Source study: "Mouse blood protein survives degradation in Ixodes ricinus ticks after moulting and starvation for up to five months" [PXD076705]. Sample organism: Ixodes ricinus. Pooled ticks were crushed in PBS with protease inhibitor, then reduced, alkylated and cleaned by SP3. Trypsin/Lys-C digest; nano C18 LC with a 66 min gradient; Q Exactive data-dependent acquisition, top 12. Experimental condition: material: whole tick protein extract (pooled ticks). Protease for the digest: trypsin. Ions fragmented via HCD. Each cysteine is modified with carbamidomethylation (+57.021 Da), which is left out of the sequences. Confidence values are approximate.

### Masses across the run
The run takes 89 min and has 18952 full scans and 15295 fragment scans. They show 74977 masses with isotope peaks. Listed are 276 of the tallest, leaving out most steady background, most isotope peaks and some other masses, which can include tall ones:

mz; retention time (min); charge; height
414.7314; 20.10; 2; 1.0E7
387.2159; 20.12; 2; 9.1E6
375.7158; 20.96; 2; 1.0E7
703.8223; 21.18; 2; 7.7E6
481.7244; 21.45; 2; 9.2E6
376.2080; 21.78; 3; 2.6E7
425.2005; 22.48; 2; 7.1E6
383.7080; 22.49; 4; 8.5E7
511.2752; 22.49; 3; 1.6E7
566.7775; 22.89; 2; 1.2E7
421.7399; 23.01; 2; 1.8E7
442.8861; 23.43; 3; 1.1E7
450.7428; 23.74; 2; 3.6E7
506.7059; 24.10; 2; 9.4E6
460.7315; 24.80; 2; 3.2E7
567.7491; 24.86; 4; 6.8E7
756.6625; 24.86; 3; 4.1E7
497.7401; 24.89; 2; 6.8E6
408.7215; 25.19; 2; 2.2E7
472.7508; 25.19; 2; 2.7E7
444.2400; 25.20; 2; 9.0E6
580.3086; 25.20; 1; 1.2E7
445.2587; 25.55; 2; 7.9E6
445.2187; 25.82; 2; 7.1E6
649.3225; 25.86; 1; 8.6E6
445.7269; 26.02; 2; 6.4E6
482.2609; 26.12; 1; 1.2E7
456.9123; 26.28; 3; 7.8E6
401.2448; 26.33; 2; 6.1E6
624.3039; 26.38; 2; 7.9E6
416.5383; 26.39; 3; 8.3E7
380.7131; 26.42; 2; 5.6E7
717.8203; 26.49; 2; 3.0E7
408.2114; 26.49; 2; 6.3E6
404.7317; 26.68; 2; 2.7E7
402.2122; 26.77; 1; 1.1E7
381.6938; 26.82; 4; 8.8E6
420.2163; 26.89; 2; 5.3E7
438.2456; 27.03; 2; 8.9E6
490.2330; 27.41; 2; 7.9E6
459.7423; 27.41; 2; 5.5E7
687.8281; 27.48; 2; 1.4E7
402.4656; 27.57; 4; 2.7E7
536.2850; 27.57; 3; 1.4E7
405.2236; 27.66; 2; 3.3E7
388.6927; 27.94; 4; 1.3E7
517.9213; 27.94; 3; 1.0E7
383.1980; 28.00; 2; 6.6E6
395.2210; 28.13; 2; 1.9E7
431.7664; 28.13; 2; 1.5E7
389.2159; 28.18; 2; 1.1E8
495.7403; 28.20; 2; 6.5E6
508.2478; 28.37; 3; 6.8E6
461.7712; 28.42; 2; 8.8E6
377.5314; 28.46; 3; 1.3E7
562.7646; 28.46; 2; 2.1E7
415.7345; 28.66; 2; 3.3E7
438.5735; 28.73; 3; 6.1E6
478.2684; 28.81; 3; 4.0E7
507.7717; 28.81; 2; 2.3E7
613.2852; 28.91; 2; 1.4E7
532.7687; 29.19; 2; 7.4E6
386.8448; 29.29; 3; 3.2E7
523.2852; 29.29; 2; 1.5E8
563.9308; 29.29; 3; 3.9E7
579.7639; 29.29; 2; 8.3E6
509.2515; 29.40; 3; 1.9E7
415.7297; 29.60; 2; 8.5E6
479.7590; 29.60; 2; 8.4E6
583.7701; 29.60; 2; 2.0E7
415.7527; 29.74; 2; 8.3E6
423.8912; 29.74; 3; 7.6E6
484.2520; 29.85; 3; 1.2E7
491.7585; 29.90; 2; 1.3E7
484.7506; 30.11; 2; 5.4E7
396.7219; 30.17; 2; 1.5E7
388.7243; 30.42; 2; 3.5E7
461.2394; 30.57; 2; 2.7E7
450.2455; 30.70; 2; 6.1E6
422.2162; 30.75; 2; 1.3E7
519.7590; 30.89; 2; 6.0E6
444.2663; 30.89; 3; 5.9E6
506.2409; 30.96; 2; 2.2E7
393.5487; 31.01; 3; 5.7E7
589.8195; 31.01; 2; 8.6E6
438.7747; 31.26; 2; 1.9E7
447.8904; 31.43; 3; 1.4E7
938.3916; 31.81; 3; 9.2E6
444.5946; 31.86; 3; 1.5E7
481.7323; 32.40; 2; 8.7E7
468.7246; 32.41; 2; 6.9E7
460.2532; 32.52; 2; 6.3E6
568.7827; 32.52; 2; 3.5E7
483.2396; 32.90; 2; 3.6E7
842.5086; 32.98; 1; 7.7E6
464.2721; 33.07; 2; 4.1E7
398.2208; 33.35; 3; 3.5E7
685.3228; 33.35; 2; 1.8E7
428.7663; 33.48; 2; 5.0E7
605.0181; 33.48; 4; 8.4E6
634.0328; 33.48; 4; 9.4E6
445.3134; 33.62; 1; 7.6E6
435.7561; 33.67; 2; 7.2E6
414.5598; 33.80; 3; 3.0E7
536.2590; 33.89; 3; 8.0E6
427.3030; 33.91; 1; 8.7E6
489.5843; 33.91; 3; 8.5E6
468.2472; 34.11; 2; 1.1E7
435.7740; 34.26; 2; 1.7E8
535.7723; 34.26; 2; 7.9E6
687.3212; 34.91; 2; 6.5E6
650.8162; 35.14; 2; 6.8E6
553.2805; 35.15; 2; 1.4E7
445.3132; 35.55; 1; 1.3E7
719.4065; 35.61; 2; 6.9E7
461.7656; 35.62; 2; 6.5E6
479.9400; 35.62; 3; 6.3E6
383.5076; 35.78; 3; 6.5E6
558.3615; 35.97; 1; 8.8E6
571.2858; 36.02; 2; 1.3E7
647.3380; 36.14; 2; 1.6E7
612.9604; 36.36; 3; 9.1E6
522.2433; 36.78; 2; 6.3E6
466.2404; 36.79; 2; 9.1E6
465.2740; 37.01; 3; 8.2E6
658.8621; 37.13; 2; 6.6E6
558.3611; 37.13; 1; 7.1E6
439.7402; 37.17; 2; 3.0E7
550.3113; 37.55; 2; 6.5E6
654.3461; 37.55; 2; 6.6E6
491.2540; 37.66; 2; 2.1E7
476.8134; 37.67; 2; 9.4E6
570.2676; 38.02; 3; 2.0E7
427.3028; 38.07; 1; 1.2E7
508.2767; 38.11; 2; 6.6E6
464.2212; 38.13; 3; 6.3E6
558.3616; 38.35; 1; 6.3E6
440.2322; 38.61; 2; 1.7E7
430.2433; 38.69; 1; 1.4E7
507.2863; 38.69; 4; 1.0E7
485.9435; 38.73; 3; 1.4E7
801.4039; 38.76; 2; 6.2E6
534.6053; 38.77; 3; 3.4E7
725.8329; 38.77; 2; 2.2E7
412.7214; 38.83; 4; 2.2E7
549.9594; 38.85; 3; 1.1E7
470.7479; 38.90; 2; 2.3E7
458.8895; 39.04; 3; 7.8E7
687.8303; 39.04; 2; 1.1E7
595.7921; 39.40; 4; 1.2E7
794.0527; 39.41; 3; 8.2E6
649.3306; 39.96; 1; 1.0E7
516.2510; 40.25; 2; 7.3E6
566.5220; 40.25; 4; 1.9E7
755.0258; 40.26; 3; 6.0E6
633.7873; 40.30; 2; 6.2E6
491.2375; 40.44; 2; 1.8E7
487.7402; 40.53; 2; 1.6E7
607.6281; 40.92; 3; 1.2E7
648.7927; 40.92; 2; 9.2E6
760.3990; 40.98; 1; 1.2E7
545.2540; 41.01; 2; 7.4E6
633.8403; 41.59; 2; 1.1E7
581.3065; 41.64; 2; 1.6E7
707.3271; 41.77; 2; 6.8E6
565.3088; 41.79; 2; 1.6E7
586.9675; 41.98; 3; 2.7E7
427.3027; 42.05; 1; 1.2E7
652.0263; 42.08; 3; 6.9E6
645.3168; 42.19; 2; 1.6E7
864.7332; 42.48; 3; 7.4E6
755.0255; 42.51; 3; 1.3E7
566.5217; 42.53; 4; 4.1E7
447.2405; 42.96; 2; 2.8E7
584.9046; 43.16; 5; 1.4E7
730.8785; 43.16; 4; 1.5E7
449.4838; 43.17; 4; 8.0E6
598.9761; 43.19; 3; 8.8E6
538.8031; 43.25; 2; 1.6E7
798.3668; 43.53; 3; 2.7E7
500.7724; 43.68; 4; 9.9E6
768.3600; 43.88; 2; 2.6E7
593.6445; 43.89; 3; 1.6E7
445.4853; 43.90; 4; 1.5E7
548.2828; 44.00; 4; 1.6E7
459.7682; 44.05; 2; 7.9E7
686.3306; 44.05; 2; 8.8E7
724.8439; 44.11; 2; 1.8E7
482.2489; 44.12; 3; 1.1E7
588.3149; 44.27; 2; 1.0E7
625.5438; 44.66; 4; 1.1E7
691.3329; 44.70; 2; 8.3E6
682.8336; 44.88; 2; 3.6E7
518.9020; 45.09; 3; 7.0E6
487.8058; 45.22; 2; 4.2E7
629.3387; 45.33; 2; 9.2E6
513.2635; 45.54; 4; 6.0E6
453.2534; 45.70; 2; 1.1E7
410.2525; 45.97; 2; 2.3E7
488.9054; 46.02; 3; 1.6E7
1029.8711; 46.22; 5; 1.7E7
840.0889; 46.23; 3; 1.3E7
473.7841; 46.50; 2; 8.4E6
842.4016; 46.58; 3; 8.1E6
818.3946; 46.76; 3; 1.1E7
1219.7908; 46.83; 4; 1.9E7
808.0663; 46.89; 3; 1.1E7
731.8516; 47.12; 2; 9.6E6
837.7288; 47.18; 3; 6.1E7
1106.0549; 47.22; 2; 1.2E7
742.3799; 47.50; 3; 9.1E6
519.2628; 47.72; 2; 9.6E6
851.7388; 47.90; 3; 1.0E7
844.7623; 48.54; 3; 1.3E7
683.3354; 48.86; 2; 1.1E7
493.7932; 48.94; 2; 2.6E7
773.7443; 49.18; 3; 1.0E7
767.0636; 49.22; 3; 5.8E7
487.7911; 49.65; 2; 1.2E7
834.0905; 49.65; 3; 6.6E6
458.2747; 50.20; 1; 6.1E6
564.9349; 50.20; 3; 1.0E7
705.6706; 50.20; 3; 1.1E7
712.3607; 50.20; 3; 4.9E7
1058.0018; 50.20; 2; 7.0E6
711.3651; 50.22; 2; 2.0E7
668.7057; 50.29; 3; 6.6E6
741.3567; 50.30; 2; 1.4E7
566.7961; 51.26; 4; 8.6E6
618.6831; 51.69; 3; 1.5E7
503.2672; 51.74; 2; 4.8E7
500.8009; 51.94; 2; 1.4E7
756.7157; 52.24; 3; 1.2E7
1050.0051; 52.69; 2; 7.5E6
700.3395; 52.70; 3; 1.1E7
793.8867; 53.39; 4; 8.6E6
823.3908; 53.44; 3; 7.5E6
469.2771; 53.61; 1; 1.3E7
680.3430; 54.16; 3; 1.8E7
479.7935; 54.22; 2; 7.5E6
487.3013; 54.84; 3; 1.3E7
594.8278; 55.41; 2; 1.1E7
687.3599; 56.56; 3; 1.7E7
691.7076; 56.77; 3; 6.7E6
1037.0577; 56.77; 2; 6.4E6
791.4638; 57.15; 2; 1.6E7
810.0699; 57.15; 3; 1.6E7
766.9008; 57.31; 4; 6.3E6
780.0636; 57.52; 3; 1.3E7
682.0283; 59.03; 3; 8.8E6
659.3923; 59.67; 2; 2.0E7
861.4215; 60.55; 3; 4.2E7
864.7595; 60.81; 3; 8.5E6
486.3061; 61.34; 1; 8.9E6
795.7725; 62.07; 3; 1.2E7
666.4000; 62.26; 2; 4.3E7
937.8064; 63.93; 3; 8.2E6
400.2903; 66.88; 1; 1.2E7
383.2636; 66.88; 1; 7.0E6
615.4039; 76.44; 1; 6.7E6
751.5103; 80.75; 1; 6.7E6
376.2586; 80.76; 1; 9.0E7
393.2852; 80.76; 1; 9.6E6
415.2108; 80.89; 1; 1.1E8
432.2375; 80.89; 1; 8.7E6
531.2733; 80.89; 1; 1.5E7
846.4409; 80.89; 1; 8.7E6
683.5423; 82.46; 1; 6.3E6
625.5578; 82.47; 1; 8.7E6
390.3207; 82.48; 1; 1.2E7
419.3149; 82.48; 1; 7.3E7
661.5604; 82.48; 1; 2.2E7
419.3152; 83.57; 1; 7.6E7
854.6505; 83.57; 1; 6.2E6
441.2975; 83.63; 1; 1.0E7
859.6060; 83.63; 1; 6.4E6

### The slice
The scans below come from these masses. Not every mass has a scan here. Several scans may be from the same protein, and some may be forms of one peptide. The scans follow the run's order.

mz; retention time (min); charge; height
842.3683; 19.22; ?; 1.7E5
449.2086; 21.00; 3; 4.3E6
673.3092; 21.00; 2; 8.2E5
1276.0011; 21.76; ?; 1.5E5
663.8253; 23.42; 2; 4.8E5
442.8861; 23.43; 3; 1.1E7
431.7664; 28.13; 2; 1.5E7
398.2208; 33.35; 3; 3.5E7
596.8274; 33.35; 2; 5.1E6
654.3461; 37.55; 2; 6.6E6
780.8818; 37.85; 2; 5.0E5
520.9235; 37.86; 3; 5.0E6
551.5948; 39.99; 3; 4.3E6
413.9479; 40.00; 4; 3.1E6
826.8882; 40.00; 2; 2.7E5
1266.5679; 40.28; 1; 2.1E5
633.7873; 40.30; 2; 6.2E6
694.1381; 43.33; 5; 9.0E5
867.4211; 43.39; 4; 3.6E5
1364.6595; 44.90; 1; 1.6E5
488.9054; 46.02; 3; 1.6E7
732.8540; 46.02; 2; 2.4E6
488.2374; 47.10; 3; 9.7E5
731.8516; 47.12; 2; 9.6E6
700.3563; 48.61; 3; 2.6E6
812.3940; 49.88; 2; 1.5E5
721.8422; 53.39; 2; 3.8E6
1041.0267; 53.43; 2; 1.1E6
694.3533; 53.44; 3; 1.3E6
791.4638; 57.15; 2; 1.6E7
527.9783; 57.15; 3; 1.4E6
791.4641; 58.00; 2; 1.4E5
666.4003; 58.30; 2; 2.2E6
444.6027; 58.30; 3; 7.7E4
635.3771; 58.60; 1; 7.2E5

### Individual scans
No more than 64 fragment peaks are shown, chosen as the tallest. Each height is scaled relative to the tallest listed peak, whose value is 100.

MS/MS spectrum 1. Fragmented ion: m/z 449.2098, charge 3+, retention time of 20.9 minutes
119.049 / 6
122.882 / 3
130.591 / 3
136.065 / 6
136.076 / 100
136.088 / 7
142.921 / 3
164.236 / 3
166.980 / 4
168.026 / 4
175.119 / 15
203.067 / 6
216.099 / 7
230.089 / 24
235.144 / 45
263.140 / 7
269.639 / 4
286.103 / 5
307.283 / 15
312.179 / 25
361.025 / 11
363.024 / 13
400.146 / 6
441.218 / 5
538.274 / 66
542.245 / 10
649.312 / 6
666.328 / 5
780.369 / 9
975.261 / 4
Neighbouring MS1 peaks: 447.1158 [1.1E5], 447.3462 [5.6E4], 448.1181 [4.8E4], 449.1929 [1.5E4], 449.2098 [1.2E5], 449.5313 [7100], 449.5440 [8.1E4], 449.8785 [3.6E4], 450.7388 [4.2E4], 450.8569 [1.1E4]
Identified fragments: 175.12 = y_1 +R, 312.18 = y_2 +H, 441.22 = y_3 +E, 538.27 = y_4 +P, 269.64 = y_4 2+, 666.33 = y_5 +Q, 780.37 = y_6 +N, 542.25 = y_9 2+ +SDT, 263.14 = b_2 +YV, 649.31 = y_5-NH3, 235.14 = a_2, 203.07 = int. SD, 216.10 = int. TN, 136.08 = imm Y
Proposed sequence: YVSDTNQPEHR
Conf.: 0.99

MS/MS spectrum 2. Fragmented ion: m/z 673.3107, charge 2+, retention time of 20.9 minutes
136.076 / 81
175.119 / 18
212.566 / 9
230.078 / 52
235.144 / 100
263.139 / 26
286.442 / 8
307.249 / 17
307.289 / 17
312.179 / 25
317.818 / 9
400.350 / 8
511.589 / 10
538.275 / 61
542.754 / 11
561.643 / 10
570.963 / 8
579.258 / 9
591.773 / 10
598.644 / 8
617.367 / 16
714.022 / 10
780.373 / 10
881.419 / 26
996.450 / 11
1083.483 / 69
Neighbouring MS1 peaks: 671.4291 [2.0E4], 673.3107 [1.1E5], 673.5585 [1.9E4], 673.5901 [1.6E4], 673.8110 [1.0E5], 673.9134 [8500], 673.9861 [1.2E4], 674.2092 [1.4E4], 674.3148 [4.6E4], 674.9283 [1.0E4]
The same neutral mass as scan 1, in a different charge state and at about the same time. The peaks in common include scan 1's b_2, y_1, y_2, y_4 and y_6.
Identified fragments: 175.12 = y_1 +R, 312.18 = y_2 +H, 538.28 = y_4 +PE, 780.37 = y_6 +NQ, 881.42 = y_7 +T, 996.45 = y_8 +D, 1083.48 = y_9 +S, 591.77 = y_10 2+ +V, 263.14 = b_2 +YV, 235.14 = a_2, 136.08 = imm Y
Proposed sequence: YVSDTNQPEHR
Conf.: 0.99

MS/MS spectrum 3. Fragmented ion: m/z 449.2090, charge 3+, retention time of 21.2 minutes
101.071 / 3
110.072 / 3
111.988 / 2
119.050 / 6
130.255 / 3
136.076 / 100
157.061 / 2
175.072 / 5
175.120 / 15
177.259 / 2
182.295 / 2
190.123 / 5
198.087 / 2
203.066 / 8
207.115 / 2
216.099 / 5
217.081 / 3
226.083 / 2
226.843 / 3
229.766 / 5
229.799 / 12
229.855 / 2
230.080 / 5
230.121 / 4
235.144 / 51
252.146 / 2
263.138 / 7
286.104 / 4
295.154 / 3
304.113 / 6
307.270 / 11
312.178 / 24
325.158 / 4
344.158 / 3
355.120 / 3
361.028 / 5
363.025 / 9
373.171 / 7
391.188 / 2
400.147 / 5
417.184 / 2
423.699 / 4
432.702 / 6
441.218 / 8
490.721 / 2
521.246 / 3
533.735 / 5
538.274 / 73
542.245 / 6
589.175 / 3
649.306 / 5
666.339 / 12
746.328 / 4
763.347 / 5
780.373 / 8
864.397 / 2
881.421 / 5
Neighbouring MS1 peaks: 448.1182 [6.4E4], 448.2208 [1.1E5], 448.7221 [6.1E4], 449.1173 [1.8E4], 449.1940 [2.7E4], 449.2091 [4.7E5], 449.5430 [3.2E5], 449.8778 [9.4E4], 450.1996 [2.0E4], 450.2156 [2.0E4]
Same neutral mass as scan 2, in a different charge state and at about the same time. Shared peaks include scan 2's b_2, y_1, y_2, y_4, y_6 and y_7.
Identified fragments: 175.12 = y_1 +R, 312.18 = y_2 +H, 441.22 = y_3 +E, 538.27 = y_4 +P, 666.34 = y_5 +Q, 780.37 = y_6 +N, 881.42 = y_7 +T, 542.25 = y_9 2+ +SD, 263.14 = b_2 +YV, 295.15 = y_2-NH3, 521.25 = y_4-NH3, 649.31 = y_5-NH3, 325.16 = y_5-NH3 2+, 763.35 = y_6-NH3, 864.40 = y_7-NH3, 432.70 = y_7-NH3 2+, 533.74 = y_9-NH3 2+, 235.14 = a_2, 175.07 = int. SD-CO, 198.09 = int. TN-H2O, 203.07 = int. SD, 216.10 = int. TN, 217.08 = int. DT, 286.10 = int. SDT-H2O, 304.11 = int. SDT, 344.16 = int. TNQ, 101.07 = imm Q, 110.07 = imm H, 136.08 = imm Y
Proposed sequence: YVSDTNQPEHR
Conf.: 0.99

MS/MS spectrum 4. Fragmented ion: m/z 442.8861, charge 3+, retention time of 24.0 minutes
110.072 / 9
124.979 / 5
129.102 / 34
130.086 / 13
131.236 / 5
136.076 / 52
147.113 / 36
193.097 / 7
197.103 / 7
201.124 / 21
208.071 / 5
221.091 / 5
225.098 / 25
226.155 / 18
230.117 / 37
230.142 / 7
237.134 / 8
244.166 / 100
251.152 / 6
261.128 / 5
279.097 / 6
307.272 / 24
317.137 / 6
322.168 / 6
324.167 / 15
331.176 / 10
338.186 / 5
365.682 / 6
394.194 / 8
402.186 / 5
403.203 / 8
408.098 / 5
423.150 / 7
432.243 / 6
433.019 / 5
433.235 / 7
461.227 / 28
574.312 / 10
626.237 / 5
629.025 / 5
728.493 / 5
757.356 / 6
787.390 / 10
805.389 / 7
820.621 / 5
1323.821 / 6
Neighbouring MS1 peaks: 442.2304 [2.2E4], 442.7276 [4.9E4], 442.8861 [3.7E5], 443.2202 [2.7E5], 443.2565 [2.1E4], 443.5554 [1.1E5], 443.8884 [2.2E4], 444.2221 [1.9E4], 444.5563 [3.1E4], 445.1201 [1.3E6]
Identified fragments: 147.11 = y_1 +K, 244.17 = y_2 +P, 225.10 = b_2 +SH, 324.17 = b_3 +V, 461.23 = b_4 +H, 574.31 = b_5 +L, 331.18 = b_6 2+ +S, 805.39 = b_8 +SG, 403.20 = b_8 2+, 129.10 = y_1-H2O, 130.09 = y_1-NH3, 226.16 = y_2-H2O, 322.17 = b_6-H2O 2+, 365.68 = b_7-H2O 2+, 787.39 = b_8-H2O, 394.19 = b_8-H2O 2+, 197.10 = a_2, 193.10 = int. GY-CO, 201.12 = int. LS, 221.09 = int. GY, 237.13 = int. HV, 251.15 = int. HL, 279.10 = int. YD, 338.19 = int. HLS, 423.15 = int. SGYD, 110.07 = imm H, 136.08 = imm Y
Proposed sequence: SHVHLSSGYDPK
Conf.: 0.99

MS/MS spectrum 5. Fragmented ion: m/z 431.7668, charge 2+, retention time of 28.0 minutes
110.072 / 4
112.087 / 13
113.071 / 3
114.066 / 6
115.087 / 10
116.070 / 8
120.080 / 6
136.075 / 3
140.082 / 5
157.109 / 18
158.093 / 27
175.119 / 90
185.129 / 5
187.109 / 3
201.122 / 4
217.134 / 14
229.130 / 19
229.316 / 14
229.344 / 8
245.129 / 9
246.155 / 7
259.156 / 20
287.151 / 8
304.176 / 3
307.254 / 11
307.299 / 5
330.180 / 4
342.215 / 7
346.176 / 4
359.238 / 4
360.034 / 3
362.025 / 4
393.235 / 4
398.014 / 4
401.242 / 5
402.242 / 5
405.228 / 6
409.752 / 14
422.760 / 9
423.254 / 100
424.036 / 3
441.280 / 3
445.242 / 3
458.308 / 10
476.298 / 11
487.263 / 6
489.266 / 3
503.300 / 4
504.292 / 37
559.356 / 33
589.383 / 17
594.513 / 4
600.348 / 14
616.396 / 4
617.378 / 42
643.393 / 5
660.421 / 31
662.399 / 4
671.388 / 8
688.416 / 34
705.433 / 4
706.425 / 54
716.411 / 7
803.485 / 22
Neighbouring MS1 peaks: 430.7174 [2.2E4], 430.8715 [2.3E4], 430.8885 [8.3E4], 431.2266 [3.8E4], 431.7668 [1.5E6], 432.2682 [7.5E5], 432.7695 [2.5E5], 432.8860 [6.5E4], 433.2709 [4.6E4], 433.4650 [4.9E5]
Identified fragments: 175.12 = y_1 +R, 246.16 = y_2 +A, 359.24 = y_3 +L, 458.31 = y_4 +V, 559.36 = y_5 +T, 706.43 = y_6 +F, 304.18 = b_2 +RF, 405.23 = b_3 +T, 504.29 = b_4 +V, 617.38 = b_5 +L, 688.42 = b_6 +A, 157.11 = y_1-H2O, 158.09 = y_1-NH3, 229.13 = y_2-NH3, 342.22 = y_3-NH3, 441.28 = y_4-NH3, 287.15 = b_2-NH3, 487.26 = b_4-NH3, 600.35 = b_5-NH3, 671.39 = b_6-NH3, 476.30 = a_4, 589.38 = a_5, 660.42 = a_6, 422.76 = p-H2O 2+, 423.25 = p-NH3 2+, 185.13 = int. LA, 201.12 = int. TV, 112.09 = imm R-NH3, 120.08 = imm F
Proposed sequence: RFTVLAR
Conf.: 0.99

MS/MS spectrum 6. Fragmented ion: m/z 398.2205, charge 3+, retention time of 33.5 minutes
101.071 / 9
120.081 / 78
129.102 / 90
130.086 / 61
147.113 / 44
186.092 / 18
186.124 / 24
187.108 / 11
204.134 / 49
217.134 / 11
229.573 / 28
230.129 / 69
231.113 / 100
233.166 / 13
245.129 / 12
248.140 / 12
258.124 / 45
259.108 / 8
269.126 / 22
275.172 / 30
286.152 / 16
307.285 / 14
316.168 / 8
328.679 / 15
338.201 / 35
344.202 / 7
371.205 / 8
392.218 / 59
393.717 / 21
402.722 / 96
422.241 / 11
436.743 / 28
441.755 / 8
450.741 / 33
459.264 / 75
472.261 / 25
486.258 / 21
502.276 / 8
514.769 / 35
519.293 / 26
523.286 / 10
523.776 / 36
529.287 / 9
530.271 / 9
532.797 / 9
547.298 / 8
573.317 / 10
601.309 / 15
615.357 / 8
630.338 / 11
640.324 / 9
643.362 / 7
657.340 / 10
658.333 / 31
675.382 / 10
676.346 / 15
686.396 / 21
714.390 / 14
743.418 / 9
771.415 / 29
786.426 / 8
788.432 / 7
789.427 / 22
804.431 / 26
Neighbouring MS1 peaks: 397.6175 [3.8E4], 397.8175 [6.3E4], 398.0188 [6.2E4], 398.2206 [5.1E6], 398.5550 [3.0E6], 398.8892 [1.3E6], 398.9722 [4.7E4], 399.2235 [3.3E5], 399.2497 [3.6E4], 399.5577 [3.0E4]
Identified fragments: 147.11 = y_1 +K, 204.13 = y_2 +G, 275.17 = y_3 +A, 422.24 = y_4 +F, 519.29 = y_5 +P, 338.20 = y_6 2+ +R, 804.43 = y_7 +E, 402.72 = y_7 2+, 459.26 = y_8 2+ +I, 532.80 = y_9 2+ +F, 771.42 = b_6, 523.78 = b_9 2+ +FAG, 129.10 = y_1-H2O, 130.09 = y_1-NH3, 186.12 = y_2-H2O, 187.11 = y_2-NH3, 786.43 = y_7-H2O, 393.72 = y_7-H2O 2+, 258.12 = b_2-H2O, 259.11 = b_2-NH3, 371.21 = b_3-H2O, 657.34 = b_5-NH3, 328.68 = b_5-H2O 2+, 450.74 = b_7-H2O 2+, 486.26 = b_8-H2O 2+, 514.77 = b_9-H2O 2+, 101.07 = a_1, 248.14 = a_2, 743.42 = a_6, 392.22 = p-H2O 3+, 217.13 = int. PF-CO, 245.13 = int. PF, 286.15 = int. ER, 316.17 = int. PFA, 530.27 = int. ERPF, 120.08 = imm F
Proposed sequence: QFIERPFAGK
Conf.: 0.99

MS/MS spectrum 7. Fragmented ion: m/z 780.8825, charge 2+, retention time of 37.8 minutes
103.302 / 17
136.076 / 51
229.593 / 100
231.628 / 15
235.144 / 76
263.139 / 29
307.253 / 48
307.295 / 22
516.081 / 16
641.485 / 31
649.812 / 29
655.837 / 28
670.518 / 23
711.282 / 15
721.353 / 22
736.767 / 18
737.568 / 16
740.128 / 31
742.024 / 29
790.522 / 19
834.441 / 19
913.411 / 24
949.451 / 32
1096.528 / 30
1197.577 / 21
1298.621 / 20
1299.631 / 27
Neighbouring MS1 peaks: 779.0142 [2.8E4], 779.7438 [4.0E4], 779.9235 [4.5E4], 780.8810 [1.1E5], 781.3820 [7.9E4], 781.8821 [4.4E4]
Identified fragments: 721.35 = y_6, 834.44 = y_7 +L, 949.45 = y_8 +D, 1096.53 = y_9 +F, 1197.58 = y_10 +T, 1298.62 = y_11 +T, 649.81 = y_11 2+, 263.14 = b_2 +YV, 1299.63 = b_11, 235.14 = a_2, 136.08 = imm Y
Proposed sequence: YVTTFDLSTDRDK
Conf.: 0.99

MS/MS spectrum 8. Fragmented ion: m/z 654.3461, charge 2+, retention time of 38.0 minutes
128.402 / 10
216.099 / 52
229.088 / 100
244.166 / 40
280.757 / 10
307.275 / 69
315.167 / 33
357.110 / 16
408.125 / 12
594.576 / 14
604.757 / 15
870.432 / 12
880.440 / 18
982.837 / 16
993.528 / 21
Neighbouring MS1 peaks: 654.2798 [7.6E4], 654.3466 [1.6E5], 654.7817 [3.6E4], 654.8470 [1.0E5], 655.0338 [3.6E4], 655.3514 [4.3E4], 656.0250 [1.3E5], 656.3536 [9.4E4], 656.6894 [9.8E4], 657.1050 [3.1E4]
Identified fragments: 244.17 = y_2 +PK, 880.44 = y_8, 993.53 = y_9 +I, 216.10 = b_2 +SQ, 315.17 = b_3 +V
Proposed sequence: SQVILSTGYDPK
Conf.: 0.90

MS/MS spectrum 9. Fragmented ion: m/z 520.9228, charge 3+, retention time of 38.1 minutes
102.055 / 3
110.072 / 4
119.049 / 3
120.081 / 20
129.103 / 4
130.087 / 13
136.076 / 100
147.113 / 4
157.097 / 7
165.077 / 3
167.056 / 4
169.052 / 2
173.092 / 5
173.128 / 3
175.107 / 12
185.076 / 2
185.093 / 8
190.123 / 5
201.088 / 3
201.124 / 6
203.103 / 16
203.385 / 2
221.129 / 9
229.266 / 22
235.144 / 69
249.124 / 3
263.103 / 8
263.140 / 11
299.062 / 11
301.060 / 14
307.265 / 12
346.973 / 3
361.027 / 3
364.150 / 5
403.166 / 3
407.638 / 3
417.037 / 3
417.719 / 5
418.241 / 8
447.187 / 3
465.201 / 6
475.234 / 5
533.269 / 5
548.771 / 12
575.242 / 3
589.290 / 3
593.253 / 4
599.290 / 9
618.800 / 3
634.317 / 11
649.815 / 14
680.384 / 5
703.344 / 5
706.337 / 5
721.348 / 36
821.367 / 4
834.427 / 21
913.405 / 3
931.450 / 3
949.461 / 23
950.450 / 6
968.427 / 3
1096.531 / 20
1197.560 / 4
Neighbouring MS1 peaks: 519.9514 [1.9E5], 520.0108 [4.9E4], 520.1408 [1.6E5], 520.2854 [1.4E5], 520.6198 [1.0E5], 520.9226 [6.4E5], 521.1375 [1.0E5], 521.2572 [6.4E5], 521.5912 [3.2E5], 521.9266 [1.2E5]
Same neutral mass as scan 7, at another charge and at about the same time. The peaks in common include scan 7's b_2, y_6, y_7, y_8, y_9 and y_11 2+.
Identified fragments: 147.11 = y_1 +K, 418.24 = y_3 +RD, 533.27 = y_4 +D, 634.32 = y_5 +T, 721.35 = y_6 +S, 834.43 = y_7 +L, 417.72 = y_7 2+, 949.46 = y_8 +D, 475.23 = y_8 2+, 1096.53 = y_9 +F, 548.77 = y_9 2+, 599.29 = y_10 2+ +T, 649.82 = y_11 2+ +T, 263.14 = b_2 +YV, 129.10 = y_1-H2O, 130.09 = y_1-NH3, 703.34 = y_6-H2O, 931.45 = y_8-H2O, 235.14 = a_2, 173.13 = int. VT-CO, 175.11 = int. TT-CO, 185.09 = int. TT-H2O, 201.12 = int. VT, 203.10 = int. TT, 221.13 = int. TF-CO, 249.12 = int. TF, 263.10 = int. FD, 364.15 = int. TFD, 465.20 = int. TTFD, 120.08 = imm F, 136.08 = imm Y
Proposed sequence: YVTTFDLSTDRDK
Conf.: 0.99

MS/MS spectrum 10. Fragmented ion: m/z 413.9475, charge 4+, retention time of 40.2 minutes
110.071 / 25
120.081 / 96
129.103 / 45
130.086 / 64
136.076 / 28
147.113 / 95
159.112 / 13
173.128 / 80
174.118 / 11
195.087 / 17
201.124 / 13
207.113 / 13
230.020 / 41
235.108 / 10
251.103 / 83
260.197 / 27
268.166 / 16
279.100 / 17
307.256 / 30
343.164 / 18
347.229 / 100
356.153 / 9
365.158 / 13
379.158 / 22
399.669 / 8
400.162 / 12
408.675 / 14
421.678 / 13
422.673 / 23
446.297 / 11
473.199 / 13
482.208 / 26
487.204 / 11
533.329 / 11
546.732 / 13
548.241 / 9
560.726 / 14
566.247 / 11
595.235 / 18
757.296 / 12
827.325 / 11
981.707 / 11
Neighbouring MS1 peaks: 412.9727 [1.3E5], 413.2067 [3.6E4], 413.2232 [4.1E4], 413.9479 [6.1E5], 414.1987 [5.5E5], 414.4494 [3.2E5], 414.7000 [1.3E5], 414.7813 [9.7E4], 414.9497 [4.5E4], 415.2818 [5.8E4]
Identified fragments: 147.11 = y_1 +K, 260.20 = y_2 +L, 347.23 = y_3 +S, 174.12 = y_3 2+, 446.30 = y_4 +V, 533.33 = y_5 +S, 279.10 = b_2 +DY, 757.30 = b_6, 379.16 = b_6 2+, 422.67 = b_7 2+ +S, 560.73 = b_9 2+ +FE, 129.10 = y_1-H2O, 130.09 = y_1-NH3, 487.20 = b_8-H2O 2+, 595.24 = b_10-H2O 2+, 251.10 = a_2, 173.13 = int. SL-CO, 195.09 = int. HG, 201.12 = int. SL, 207.11 = int. SF-CO, 235.11 = int. SF, 110.07 = imm H, 120.08 = imm F, 136.08 = imm Y
Proposed sequence: DYFHGHSFESVSLK
Conf.: 0.99

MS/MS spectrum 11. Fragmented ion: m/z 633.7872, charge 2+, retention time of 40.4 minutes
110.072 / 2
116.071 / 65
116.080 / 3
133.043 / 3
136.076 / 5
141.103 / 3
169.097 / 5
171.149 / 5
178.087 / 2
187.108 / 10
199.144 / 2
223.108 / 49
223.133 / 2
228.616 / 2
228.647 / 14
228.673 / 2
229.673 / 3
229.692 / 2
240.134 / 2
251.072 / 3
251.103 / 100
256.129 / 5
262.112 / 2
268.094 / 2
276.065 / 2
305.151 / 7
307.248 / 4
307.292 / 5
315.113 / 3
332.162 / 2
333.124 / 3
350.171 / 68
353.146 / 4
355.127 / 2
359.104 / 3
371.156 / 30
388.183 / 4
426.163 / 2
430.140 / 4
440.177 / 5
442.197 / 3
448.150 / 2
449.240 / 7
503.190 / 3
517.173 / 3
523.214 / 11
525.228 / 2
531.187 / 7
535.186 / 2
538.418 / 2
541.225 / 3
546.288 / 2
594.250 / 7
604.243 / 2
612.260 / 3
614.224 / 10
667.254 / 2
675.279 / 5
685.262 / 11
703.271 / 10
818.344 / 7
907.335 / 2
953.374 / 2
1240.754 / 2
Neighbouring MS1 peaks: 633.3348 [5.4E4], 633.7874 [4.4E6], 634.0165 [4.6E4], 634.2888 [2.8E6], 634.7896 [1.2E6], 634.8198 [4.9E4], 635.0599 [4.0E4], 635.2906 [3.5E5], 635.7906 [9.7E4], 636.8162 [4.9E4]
Identified fragments: 116.07 = y_1 +P, 187.11 = y_2 +A, 251.10 = b_2 +SY, 350.17 = b_3 +V, 449.24 = b_4 +V, 546.29 = b_5 +P, 169.10 = y_2-H2O, 703.27 = y_7-H2O, 332.16 = b_3-H2O, 223.11 = a_2, 171.15 = int. VV-CO, 199.14 = int. VV, 256.13 = int. PAS, 276.07 = int. DC, 315.11 = int. CTA-H2O, 333.12 = int. CTA, 371.16 = int. PASD, 448.15 = int. DCTA, 531.19 = int. PASDC, 133.04 = imm C(cam), 136.08 = imm Y
Proposed sequence: SYVVPASDCTAP
Conf.: 0.99

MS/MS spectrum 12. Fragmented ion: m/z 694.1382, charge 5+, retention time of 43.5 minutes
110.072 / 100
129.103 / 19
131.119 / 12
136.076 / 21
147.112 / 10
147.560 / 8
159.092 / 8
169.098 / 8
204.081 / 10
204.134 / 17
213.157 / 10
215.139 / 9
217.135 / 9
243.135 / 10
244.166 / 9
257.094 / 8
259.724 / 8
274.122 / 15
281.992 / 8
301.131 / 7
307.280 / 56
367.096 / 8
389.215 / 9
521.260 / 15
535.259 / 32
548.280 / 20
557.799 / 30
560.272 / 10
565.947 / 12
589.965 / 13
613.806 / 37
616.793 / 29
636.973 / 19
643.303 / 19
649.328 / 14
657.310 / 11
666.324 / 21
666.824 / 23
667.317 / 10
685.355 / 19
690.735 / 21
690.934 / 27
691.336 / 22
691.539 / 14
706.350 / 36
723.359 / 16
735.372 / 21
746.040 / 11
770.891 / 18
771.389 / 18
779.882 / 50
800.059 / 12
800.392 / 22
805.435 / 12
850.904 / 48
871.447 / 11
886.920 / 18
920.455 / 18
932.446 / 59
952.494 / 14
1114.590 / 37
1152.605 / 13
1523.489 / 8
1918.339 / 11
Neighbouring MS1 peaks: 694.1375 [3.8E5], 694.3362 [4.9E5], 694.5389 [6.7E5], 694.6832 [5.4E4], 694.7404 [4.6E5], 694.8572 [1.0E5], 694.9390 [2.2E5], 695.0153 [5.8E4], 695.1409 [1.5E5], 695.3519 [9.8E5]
Identified fragments: 147.11 = y_1 +K, 204.13 = y_2 +G, 389.22 = y_4 +GQ, 649.33 = y_6 +PY, 805.44 = y_7 +R, 952.49 = y_8 +F, 1152.61 = y_10 +TV, 735.37 = y_13 2+ +TSE, 770.89 = y_14 2+ +A, 850.90 = y_15 2+ +C, 636.97 = y_17 3+ +HA, 800.06 = y_21 3+, 217.14 = b_3 2+ +YRL, 548.28 = b_4 +D, 706.35 = b_6 +GT, 932.45 = b_8 +PE, 535.26 = b_9 2+ +H, 616.79 = b_10 2+ +Y, 666.32 = b_11 2+ +V, 779.88 = b_13 2+ +IN, 565.95 = b_14 3+ +H, 129.10 = y_1-H2O, 657.31 = b_11-H2O 2+, 690.74 = p-NH3 5+, 301.13 = int. HY, 110.07 = imm H, 136.08 = imm Y, 666.82 = b_11 2+ 13C, 690.93 = p-NH3 5+ 13C, 771.39 = y_14 2+ 13C, 800.39 = y_21 3+ 13C
Proposed sequence: YRLDGTPEHYVINHACATSETVFRPYGQGK
Conf.: 0.99

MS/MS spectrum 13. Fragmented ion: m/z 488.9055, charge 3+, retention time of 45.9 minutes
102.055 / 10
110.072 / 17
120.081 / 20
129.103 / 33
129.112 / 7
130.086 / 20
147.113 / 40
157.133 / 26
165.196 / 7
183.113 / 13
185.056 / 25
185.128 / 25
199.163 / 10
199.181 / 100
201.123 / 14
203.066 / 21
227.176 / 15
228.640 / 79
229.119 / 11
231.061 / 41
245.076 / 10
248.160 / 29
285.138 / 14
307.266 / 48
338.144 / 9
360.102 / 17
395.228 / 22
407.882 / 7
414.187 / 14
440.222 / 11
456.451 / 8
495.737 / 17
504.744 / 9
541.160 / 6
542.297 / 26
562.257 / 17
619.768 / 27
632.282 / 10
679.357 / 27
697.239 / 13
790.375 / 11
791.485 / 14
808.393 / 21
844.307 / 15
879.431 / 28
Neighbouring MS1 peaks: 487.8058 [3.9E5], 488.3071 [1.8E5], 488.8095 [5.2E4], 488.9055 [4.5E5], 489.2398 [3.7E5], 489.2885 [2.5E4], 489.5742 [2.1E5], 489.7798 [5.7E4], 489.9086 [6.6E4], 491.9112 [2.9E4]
Identified fragments: 147.11 = y_1 +K, 248.16 = y_2 +T, 395.23 = y_3 +F, 542.30 = y_4 +F, 679.36 = y_5 +H, 808.39 = y_6 +E, 879.43 = y_7 +A, 440.22 = y_7 2+, 504.74 = y_8 2+ +E, 562.26 = y_9 2+ +D, 619.77 = y_10 2+ +D, 227.18 = b_2 +LL, 129.10 = y_1-H2O, 130.09 = y_1-NH3, 495.74 = y_8-H2O 2+, 199.18 = a_2, 201.12 = int. LD-CO, 203.07 = int. DD-CO, 229.12 = int. LD, 231.06 = int. DD, 245.08 = int. DE, 338.14 = int. AEH, 360.10 = int. DDE, 102.06 = imm E, 110.07 = imm H, 120.08 = imm F
Proposed sequence: LLDDEAEHFFTK
Conf.: 0.99

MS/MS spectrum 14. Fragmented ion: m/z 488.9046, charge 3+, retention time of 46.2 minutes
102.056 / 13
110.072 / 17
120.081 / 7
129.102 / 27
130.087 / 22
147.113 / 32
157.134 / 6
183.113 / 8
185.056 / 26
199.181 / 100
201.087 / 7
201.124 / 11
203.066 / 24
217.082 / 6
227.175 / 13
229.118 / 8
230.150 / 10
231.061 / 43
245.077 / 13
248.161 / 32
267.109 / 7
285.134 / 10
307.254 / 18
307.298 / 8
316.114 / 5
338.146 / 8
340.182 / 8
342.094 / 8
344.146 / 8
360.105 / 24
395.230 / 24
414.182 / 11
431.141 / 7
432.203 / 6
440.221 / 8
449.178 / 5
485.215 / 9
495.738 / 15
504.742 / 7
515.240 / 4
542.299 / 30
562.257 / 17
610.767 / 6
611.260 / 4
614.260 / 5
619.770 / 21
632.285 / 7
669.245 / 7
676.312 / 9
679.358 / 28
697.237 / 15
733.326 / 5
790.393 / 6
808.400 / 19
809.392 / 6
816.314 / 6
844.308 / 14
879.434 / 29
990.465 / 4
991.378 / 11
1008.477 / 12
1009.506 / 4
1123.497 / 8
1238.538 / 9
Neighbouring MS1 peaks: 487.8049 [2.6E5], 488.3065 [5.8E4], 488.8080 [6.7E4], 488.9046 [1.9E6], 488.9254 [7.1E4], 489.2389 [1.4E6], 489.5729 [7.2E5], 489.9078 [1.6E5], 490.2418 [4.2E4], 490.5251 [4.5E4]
The same precursor as scan 13 and at about the same time. The peaks in common include scan 13's y_4, y_5, y_6, y_7, y_7 2+, y_8 2+, y_9 2+ and y_10 2+.
Identified fragments: 147.11 = y_1 +K, 248.16 = y_2 +T, 395.23 = y_3 +F, 542.30 = y_4 +F, 679.36 = y_5 +H, 340.18 = y_5 2+, 808.40 = y_6 +E, 879.43 = y_7 +A, 440.22 = y_7 2+, 1008.48 = y_8 +E, 504.74 = y_8 2+, 1123.50 = y_9 +D, 562.26 = y_9 2+, 1238.54 = y_10 +D, 619.77 = y_10 2+, 676.31 = y_11 2+ +L, 227.18 = b_2 +LL, 129.10 = y_1-H2O, 130.09 = y_1-NH3, 230.15 = y_2-H2O, 790.39 = y_6-H2O, 990.47 = y_8-H2O, 495.74 = y_8-H2O 2+, 610.77 = y_10-H2O 2+, 611.26 = y_10-NH3 2+, 199.18 = a_2, 201.09 = int. EA, 201.12 = int. LD-CO, 203.07 = int. DD-CO, 217.08 = int. DE-CO, 229.12 = int. LD, 231.06 = int. DD, 245.08 = int. DE, 267.11 = int. EH, 285.13 = int. HF, 316.11 = int. DEA, 338.15 = int. AEH, 342.09 = int. DDE-H2O, 344.15 = int. LDD, 360.11 = int. DDE, 431.14 = int. DDEA, 432.20 = int. HFF, 485.22 = int. AEHF, 102.06 = imm E, 110.07 = imm H, 120.08 = imm F
Proposed sequence: LLDDEAEHFFTK
Conf.: 0.99

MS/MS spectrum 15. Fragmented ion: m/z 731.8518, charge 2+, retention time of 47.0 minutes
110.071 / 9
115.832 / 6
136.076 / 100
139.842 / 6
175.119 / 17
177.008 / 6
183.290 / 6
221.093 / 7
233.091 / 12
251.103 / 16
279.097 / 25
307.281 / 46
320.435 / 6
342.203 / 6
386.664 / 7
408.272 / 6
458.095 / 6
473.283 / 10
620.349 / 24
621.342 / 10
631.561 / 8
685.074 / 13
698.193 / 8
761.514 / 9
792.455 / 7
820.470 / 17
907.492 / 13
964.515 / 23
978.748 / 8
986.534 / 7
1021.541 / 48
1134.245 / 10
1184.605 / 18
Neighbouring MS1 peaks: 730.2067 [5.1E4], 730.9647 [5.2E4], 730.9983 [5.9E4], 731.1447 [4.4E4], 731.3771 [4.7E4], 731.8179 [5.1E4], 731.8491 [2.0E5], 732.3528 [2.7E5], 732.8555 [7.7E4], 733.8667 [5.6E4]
Identified fragments: 175.12 = y_1 +R, 473.28 = y_4 +AQV, 620.35 = y_5 +F, 820.47 = y_7 +SI, 907.49 = y_8 +S, 964.52 = y_9 +G, 1021.54 = y_10 +G, 1184.61 = y_11 +Y, 279.10 = b_2 +YD, 251.10 = a_2, 221.09 = int. YG, 136.08 = imm Y
Proposed sequence: YDYGGSSIFAQVR
Conf.: 0.99

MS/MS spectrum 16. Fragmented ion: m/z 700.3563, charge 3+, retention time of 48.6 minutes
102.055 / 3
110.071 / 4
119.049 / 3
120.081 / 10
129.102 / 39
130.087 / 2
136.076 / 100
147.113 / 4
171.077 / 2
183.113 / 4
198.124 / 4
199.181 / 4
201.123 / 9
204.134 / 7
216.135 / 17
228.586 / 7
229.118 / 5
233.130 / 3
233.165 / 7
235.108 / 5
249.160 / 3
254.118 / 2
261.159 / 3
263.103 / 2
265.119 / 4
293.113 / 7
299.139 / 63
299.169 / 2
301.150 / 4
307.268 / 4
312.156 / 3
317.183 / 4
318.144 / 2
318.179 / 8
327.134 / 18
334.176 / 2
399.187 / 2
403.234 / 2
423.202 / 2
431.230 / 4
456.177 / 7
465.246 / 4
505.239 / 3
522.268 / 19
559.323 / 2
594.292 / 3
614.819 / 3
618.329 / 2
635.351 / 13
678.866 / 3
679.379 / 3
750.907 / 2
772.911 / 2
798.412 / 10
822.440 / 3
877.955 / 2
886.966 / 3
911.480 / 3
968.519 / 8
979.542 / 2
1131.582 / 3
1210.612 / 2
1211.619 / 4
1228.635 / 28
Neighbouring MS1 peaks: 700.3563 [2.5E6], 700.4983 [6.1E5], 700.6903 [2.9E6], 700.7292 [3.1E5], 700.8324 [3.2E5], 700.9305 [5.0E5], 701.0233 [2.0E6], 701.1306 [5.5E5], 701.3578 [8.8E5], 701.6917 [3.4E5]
Identified fragments: 147.11 = y_1 +K, 204.13 = y_2 +G, 318.18 = y_3 +N, 465.25 = y_4 +F, 233.13 = y_4 2+, 522.27 = y_5 +G, 635.35 = y_6 +L, 798.41 = y_7 +Y, 968.52 = y_9 +GL, 1131.58 = y_10 +Y, 1228.64 = y_11 +P, 614.82 = y_11 2+, 678.87 = y_12 2+ +K, 772.91 = y_14 2+ +TS, 822.44 = y_15 2+ +V, 886.97 = y_16 2+ +E, 327.13 = b_2 +YY, 456.18 = b_3 +E, 129.10 = y_1-H2O, 130.09 = y_1-NH3, 301.15 = y_3-NH3, 505.24 = y_5-NH3, 618.33 = y_6-NH3, 1211.62 = y_11-NH3, 877.96 = y_16-H2O 2+, 299.14 = a_2, 183.11 = int. VT-H2O, 198.12 = int. SK-H2O, 201.12 = int. VT, 216.14 = int. SK, 229.12 = int. EV, 265.12 = int. YE-CO, 293.11 = int. YE, 299.17 = int. TSK-H2O, 317.18 = int. TSK, 318.14 = int. PYG, 334.18 = int. YGL, 431.23 = int. PYGL, 594.29 = int. PYGLY, 102.06 = imm E, 120.08 = imm F, 136.08 = imm Y
Proposed sequence: YYEVTSKPYGLYLGFNGK
Conf.: 0.99

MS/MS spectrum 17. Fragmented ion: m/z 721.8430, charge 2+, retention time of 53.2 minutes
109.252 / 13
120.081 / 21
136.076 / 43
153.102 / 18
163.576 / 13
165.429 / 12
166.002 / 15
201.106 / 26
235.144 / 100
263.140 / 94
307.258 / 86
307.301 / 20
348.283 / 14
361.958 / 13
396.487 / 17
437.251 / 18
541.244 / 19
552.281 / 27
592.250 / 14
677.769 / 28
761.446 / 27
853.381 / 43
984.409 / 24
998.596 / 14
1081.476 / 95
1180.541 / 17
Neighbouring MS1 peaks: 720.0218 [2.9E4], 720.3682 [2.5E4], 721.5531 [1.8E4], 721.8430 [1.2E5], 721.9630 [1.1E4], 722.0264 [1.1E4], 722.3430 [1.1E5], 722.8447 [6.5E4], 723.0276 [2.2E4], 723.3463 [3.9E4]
Identified fragments: 437.25 = y_3 +VYR, 552.28 = y_4 +D, 853.38 = y_6 +WD, 984.41 = y_7 +M, 1081.48 = y_8 +P, 541.24 = y_8 2+, 1180.54 = y_9 +V, 263.14 = b_2 +YV, 235.14 = a_2, 136.08 = imm Y
Proposed sequence: YVVPMWDDVYR
Conf.: 0.99

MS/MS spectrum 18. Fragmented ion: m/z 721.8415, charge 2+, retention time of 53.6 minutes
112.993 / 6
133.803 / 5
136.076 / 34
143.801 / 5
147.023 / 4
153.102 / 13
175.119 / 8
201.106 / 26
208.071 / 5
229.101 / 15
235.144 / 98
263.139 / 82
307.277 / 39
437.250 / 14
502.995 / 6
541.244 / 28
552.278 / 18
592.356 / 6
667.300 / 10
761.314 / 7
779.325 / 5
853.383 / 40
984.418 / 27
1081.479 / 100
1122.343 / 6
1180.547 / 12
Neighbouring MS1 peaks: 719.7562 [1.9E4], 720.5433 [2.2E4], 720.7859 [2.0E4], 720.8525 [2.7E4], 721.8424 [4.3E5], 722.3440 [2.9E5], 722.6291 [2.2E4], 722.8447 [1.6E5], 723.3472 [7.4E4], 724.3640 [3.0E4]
Same precursor as scan 17 and at about the same time. Recurring here: scan 17's b_2, y_3, y_4, y_6, y_7, y_8, y_8 2+ and y_9.
Identified fragments: 175.12 = y_1 +R, 437.25 = y_3 +VY, 552.28 = y_4 +D, 667.30 = y_5 +D, 853.38 = y_6 +W, 984.42 = y_7 +M, 1081.48 = y_8 +P, 541.24 = y_8 2+, 1180.55 = y_9 +V, 263.14 = b_2 +YV, 235.14 = a_2, 201.11 = int. PM-CO, 229.10 = int. PM, 136.08 = imm Y
Proposed sequence: YVVPMWDDVYR
Conf.: 0.99

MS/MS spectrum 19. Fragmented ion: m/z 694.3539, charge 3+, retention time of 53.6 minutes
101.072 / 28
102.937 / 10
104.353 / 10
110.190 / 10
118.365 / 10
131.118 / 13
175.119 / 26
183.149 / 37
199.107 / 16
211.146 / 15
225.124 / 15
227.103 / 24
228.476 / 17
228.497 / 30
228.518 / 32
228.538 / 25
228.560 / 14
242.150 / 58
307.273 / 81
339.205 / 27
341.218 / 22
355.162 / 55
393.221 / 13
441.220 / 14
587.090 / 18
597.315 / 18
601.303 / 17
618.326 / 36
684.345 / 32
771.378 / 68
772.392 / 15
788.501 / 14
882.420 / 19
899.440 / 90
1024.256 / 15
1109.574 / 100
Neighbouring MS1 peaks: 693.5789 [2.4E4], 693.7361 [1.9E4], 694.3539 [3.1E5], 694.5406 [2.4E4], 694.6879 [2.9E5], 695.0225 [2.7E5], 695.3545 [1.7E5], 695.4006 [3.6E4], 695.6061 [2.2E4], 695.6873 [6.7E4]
Identified fragments: 175.12 = y_1 +R, 393.22 = y_3 +AF, 597.32 = y_5 +GF, 684.35 = y_6 +S, 771.38 = y_7 +S, 899.44 = y_8 +Q, 1109.57 = y_10 +PL, 242.15 = b_2 +LQ, 341.22 = b_3 +V, 618.33 = b_5 +YN, 441.22 = y_8-H2O 2+, 225.12 = b_2-NH3, 601.30 = b_5-NH3, 183.15 = int. PL-CO, 199.11 = int. PE-CO, 211.15 = int. PL, 227.10 = int. PE, 339.21 = int. QPL, 355.16 = int. PEQ, 101.07 = imm Q
Proposed sequence: LQVYNPEQPLQSSGFAFR
Conf.: 0.99

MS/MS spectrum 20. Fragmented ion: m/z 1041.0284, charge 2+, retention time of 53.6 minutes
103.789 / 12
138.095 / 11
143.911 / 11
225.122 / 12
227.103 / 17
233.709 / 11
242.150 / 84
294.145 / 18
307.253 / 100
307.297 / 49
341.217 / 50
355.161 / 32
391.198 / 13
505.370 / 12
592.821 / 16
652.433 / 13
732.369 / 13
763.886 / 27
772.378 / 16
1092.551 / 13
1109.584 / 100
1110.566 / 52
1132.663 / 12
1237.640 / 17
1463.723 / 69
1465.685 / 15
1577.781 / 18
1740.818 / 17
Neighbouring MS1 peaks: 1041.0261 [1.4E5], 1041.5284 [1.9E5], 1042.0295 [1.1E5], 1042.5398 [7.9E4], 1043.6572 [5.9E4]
The same neutral mass as scan 19, at another charge and at about the same time. The peaks in common include that scan's b_2, b_3 and y_10.
Identified fragments: 1109.58 = y_10, 1237.64 = y_11 +Q, 1463.72 = y_13 +PE, 732.37 = y_13 2+, 1577.78 = y_14 +N, 1740.82 = y_15 +Y, 242.15 = b_2 +LQ, 341.22 = b_3 +V, 1092.55 = y_10-NH3, 225.12 = b_2-NH3, 227.10 = int. PE, 355.16 = int. PEQ, 391.20 = int. QVY
Proposed sequence: LQVYNPEQPLQSSGFAFR
Conf.: 0.90

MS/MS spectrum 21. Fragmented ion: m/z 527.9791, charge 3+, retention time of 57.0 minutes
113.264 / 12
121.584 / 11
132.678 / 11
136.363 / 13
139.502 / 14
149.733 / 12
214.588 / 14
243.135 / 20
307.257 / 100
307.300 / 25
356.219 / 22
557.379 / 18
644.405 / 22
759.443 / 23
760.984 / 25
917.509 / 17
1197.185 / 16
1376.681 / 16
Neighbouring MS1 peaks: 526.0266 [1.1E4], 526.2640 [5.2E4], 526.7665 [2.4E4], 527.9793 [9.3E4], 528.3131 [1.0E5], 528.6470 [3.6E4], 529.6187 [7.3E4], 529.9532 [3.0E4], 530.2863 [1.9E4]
Identified fragments: 557.38 = y_5, 644.41 = y_6 +S, 759.44 = y_7 +D, 917.51 = y_9 +SA, 243.14 = b_2 +IE, 356.22 = b_3 +L
Proposed sequence: IELLPVSADSGLVLR
Conf.: 0.90

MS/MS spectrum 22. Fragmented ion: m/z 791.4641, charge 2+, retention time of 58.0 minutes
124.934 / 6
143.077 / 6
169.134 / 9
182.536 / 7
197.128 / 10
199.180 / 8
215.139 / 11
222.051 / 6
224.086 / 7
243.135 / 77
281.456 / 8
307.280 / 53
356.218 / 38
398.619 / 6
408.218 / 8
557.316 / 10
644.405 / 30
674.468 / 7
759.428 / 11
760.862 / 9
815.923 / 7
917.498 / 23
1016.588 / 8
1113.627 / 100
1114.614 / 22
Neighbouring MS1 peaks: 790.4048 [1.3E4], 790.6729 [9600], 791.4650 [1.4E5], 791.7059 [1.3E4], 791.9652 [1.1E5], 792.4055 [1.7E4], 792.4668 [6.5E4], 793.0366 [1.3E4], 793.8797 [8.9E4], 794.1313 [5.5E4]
The same neutral mass as scan 21, in a different charge state. Shared peaks include that scan's b_2, b_3, y_6, y_7 and y_9.
Identified fragments: 644.41 = y_6, 759.43 = y_7 +D, 917.50 = y_9 +SA, 1016.59 = y_10 +V, 1113.63 = y_11 +P, 557.32 = y_11 2+, 243.14 = b_2 +IE, 356.22 = b_3 +L, 215.14 = a_2, 169.13 = int. PV-CO, 197.13 = int. PV
Proposed sequence: IELLPVSADSGLVLR
Conf.: 0.99

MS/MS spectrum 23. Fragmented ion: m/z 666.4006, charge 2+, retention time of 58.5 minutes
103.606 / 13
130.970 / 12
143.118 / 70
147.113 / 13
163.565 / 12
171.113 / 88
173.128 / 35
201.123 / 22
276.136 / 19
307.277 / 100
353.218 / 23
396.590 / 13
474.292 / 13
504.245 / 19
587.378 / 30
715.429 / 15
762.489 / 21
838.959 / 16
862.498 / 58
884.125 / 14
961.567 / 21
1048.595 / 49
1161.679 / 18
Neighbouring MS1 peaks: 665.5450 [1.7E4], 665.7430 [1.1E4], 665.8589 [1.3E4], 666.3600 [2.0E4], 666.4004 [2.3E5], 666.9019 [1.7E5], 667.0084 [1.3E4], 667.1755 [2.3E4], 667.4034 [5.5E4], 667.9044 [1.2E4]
Identified fragments: 147.11 = y_1 +K, 474.29 = y_4 +DLV, 587.38 = y_5 +L, 715.43 = y_6 +Q, 862.50 = y_7 +F, 961.57 = y_8 +V, 1048.60 = y_9 +S, 1161.68 = y_10 +L, 171.11 = b_2 +AV, 353.22 = b_4-H2O, 143.12 = a_2, 173.13 = int. LS-CO, 201.12 = int. LS, 504.25 = int. FQLD
Proposed sequence: AVLSVFQLDLVK
Conf.: 0.99

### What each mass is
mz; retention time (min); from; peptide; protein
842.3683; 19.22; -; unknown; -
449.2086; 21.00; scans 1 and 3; YVSDTNQPEHR; a variant or close relative of Putative vitellogenin-2 (V5GJN1)
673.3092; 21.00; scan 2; YVSDTNQPEHR; a variant or close relative of Putative vitellogenin-2 (V5GJN1)
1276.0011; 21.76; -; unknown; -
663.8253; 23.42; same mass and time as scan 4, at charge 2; SHVHLSSGYDPK; a variant or close relative of Putative vitellogenin-2 (V5GJN1)
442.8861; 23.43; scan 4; SHVHLSSGYDPK; a variant or close relative of Putative vitellogenin-2 (V5GJN1)
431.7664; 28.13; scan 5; RFTVLAR; a variant or close relative of Putative vitellogenin-2 (V5GJN1)
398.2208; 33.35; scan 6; QFIERPFAGK; a variant or close relative of Putative vitellogenin-2 (V5GJN1)
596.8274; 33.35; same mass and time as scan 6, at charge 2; QFIERPFAGK; a variant or close relative of Putative vitellogenin-2 (V5GJN1)
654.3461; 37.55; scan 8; SQVILSTGYDPK; a variant or close relative of Putative vitellogenin-2 (V5GJN1)
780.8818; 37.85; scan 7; YVTTFDLSTDRDK; a variant or close relative of Putative vitellogenin-2 (V5GJN1)
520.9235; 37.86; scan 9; YVTTFDLSTDRDK; a variant or close relative of Putative vitellogenin-2 (V5GJN1)
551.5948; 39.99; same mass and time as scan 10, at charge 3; DYFHGHSFESVSLK; a variant or close relative of Putative vitellogenin-2 (V5GJN1)
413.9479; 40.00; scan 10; DYFHGHSFESVSLK; a variant or close relative of Putative vitellogenin-2 (V5GJN1)
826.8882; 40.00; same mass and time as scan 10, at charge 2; DYFHGHSFESVSLK; a variant or close relative of Putative vitellogenin-2 (V5GJN1)
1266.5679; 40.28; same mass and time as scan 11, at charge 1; SYVVPASDCTAP; a variant or close relative of Putative vitellogenin-2 (V5GJN1)
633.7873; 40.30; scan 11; SYVVPASDCTAP; a variant or close relative of Putative vitellogenin-2 (V5GJN1)
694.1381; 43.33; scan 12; YRLDGTPEHYVINHACATSETVFRPYGQGK; a variant or close relative of Putative vitellogenin-2 (V5GJN1)
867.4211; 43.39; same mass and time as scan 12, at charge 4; YRLDGTPEHYVINHACATSETVFRPYGQGK; a variant or close relative of Putative vitellogenin-2 (V5GJN1)
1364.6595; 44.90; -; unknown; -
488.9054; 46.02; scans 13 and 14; LLDDEAEHFFTK; a variant or close relative of Putative vitellogenin-2 (V5GJN1)
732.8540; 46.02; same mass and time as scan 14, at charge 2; LLDDEAEHFFTK; a variant or close relative of Putative vitellogenin-2 (V5GJN1)
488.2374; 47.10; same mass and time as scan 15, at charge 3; YDYGGSSIFAQVR; a variant or close relative of Putative vitellogenin-2 (V5GJN1)
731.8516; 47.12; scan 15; YDYGGSSIFAQVR; a variant or close relative of Putative vitellogenin-2 (V5GJN1)
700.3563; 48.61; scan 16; YYEVTSKPYGLYLGFNGK; a variant or close relative of Putative vitellogenin-2 (V5GJN1)
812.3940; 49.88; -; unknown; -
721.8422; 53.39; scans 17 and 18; YVVPMWDDVYR; a variant or close relative of Putative vitellogenin-2 (V5GJN1)
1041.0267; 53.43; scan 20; LQVYNPEQPLQSSGFAFR; a variant or close relative of Putative vitellogenin-2 (V5GJN1)
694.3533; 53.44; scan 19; LQVYNPEQPLQSSGFAFR; a variant or close relative of Putative vitellogenin-2 (V5GJN1)
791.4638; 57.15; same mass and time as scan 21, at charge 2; IELLPVSADSGLVLR; a variant or close relative of Putative vitellogenin-2 (V5GJN1)
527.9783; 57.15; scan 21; IELLPVSADSGLVLR; a variant or close relative of Putative vitellogenin-2 (V5GJN1)
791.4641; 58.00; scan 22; IELLPVSADSGLVLR; a variant or close relative of Putative vitellogenin-2 (V5GJN1)
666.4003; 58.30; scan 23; AVLSVFQLDLVK; a variant or close relative of Putative vitellogenin-2 (V5GJN1)
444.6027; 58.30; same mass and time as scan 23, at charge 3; AVLSVFQLDLVK; a variant or close relative of Putative vitellogenin-2 (V5GJN1)
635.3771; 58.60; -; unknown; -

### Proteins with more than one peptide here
- Scans 1, 2, 3, 4, 5, 6, 7, 8, 9, 10, 11, 12, 13, 14, 15, 16, 17, 18, 19, 20, 21, 22 and 23: 16 peptides of Putative vitellogenin-2 (V5GJN1) or of its close relatives.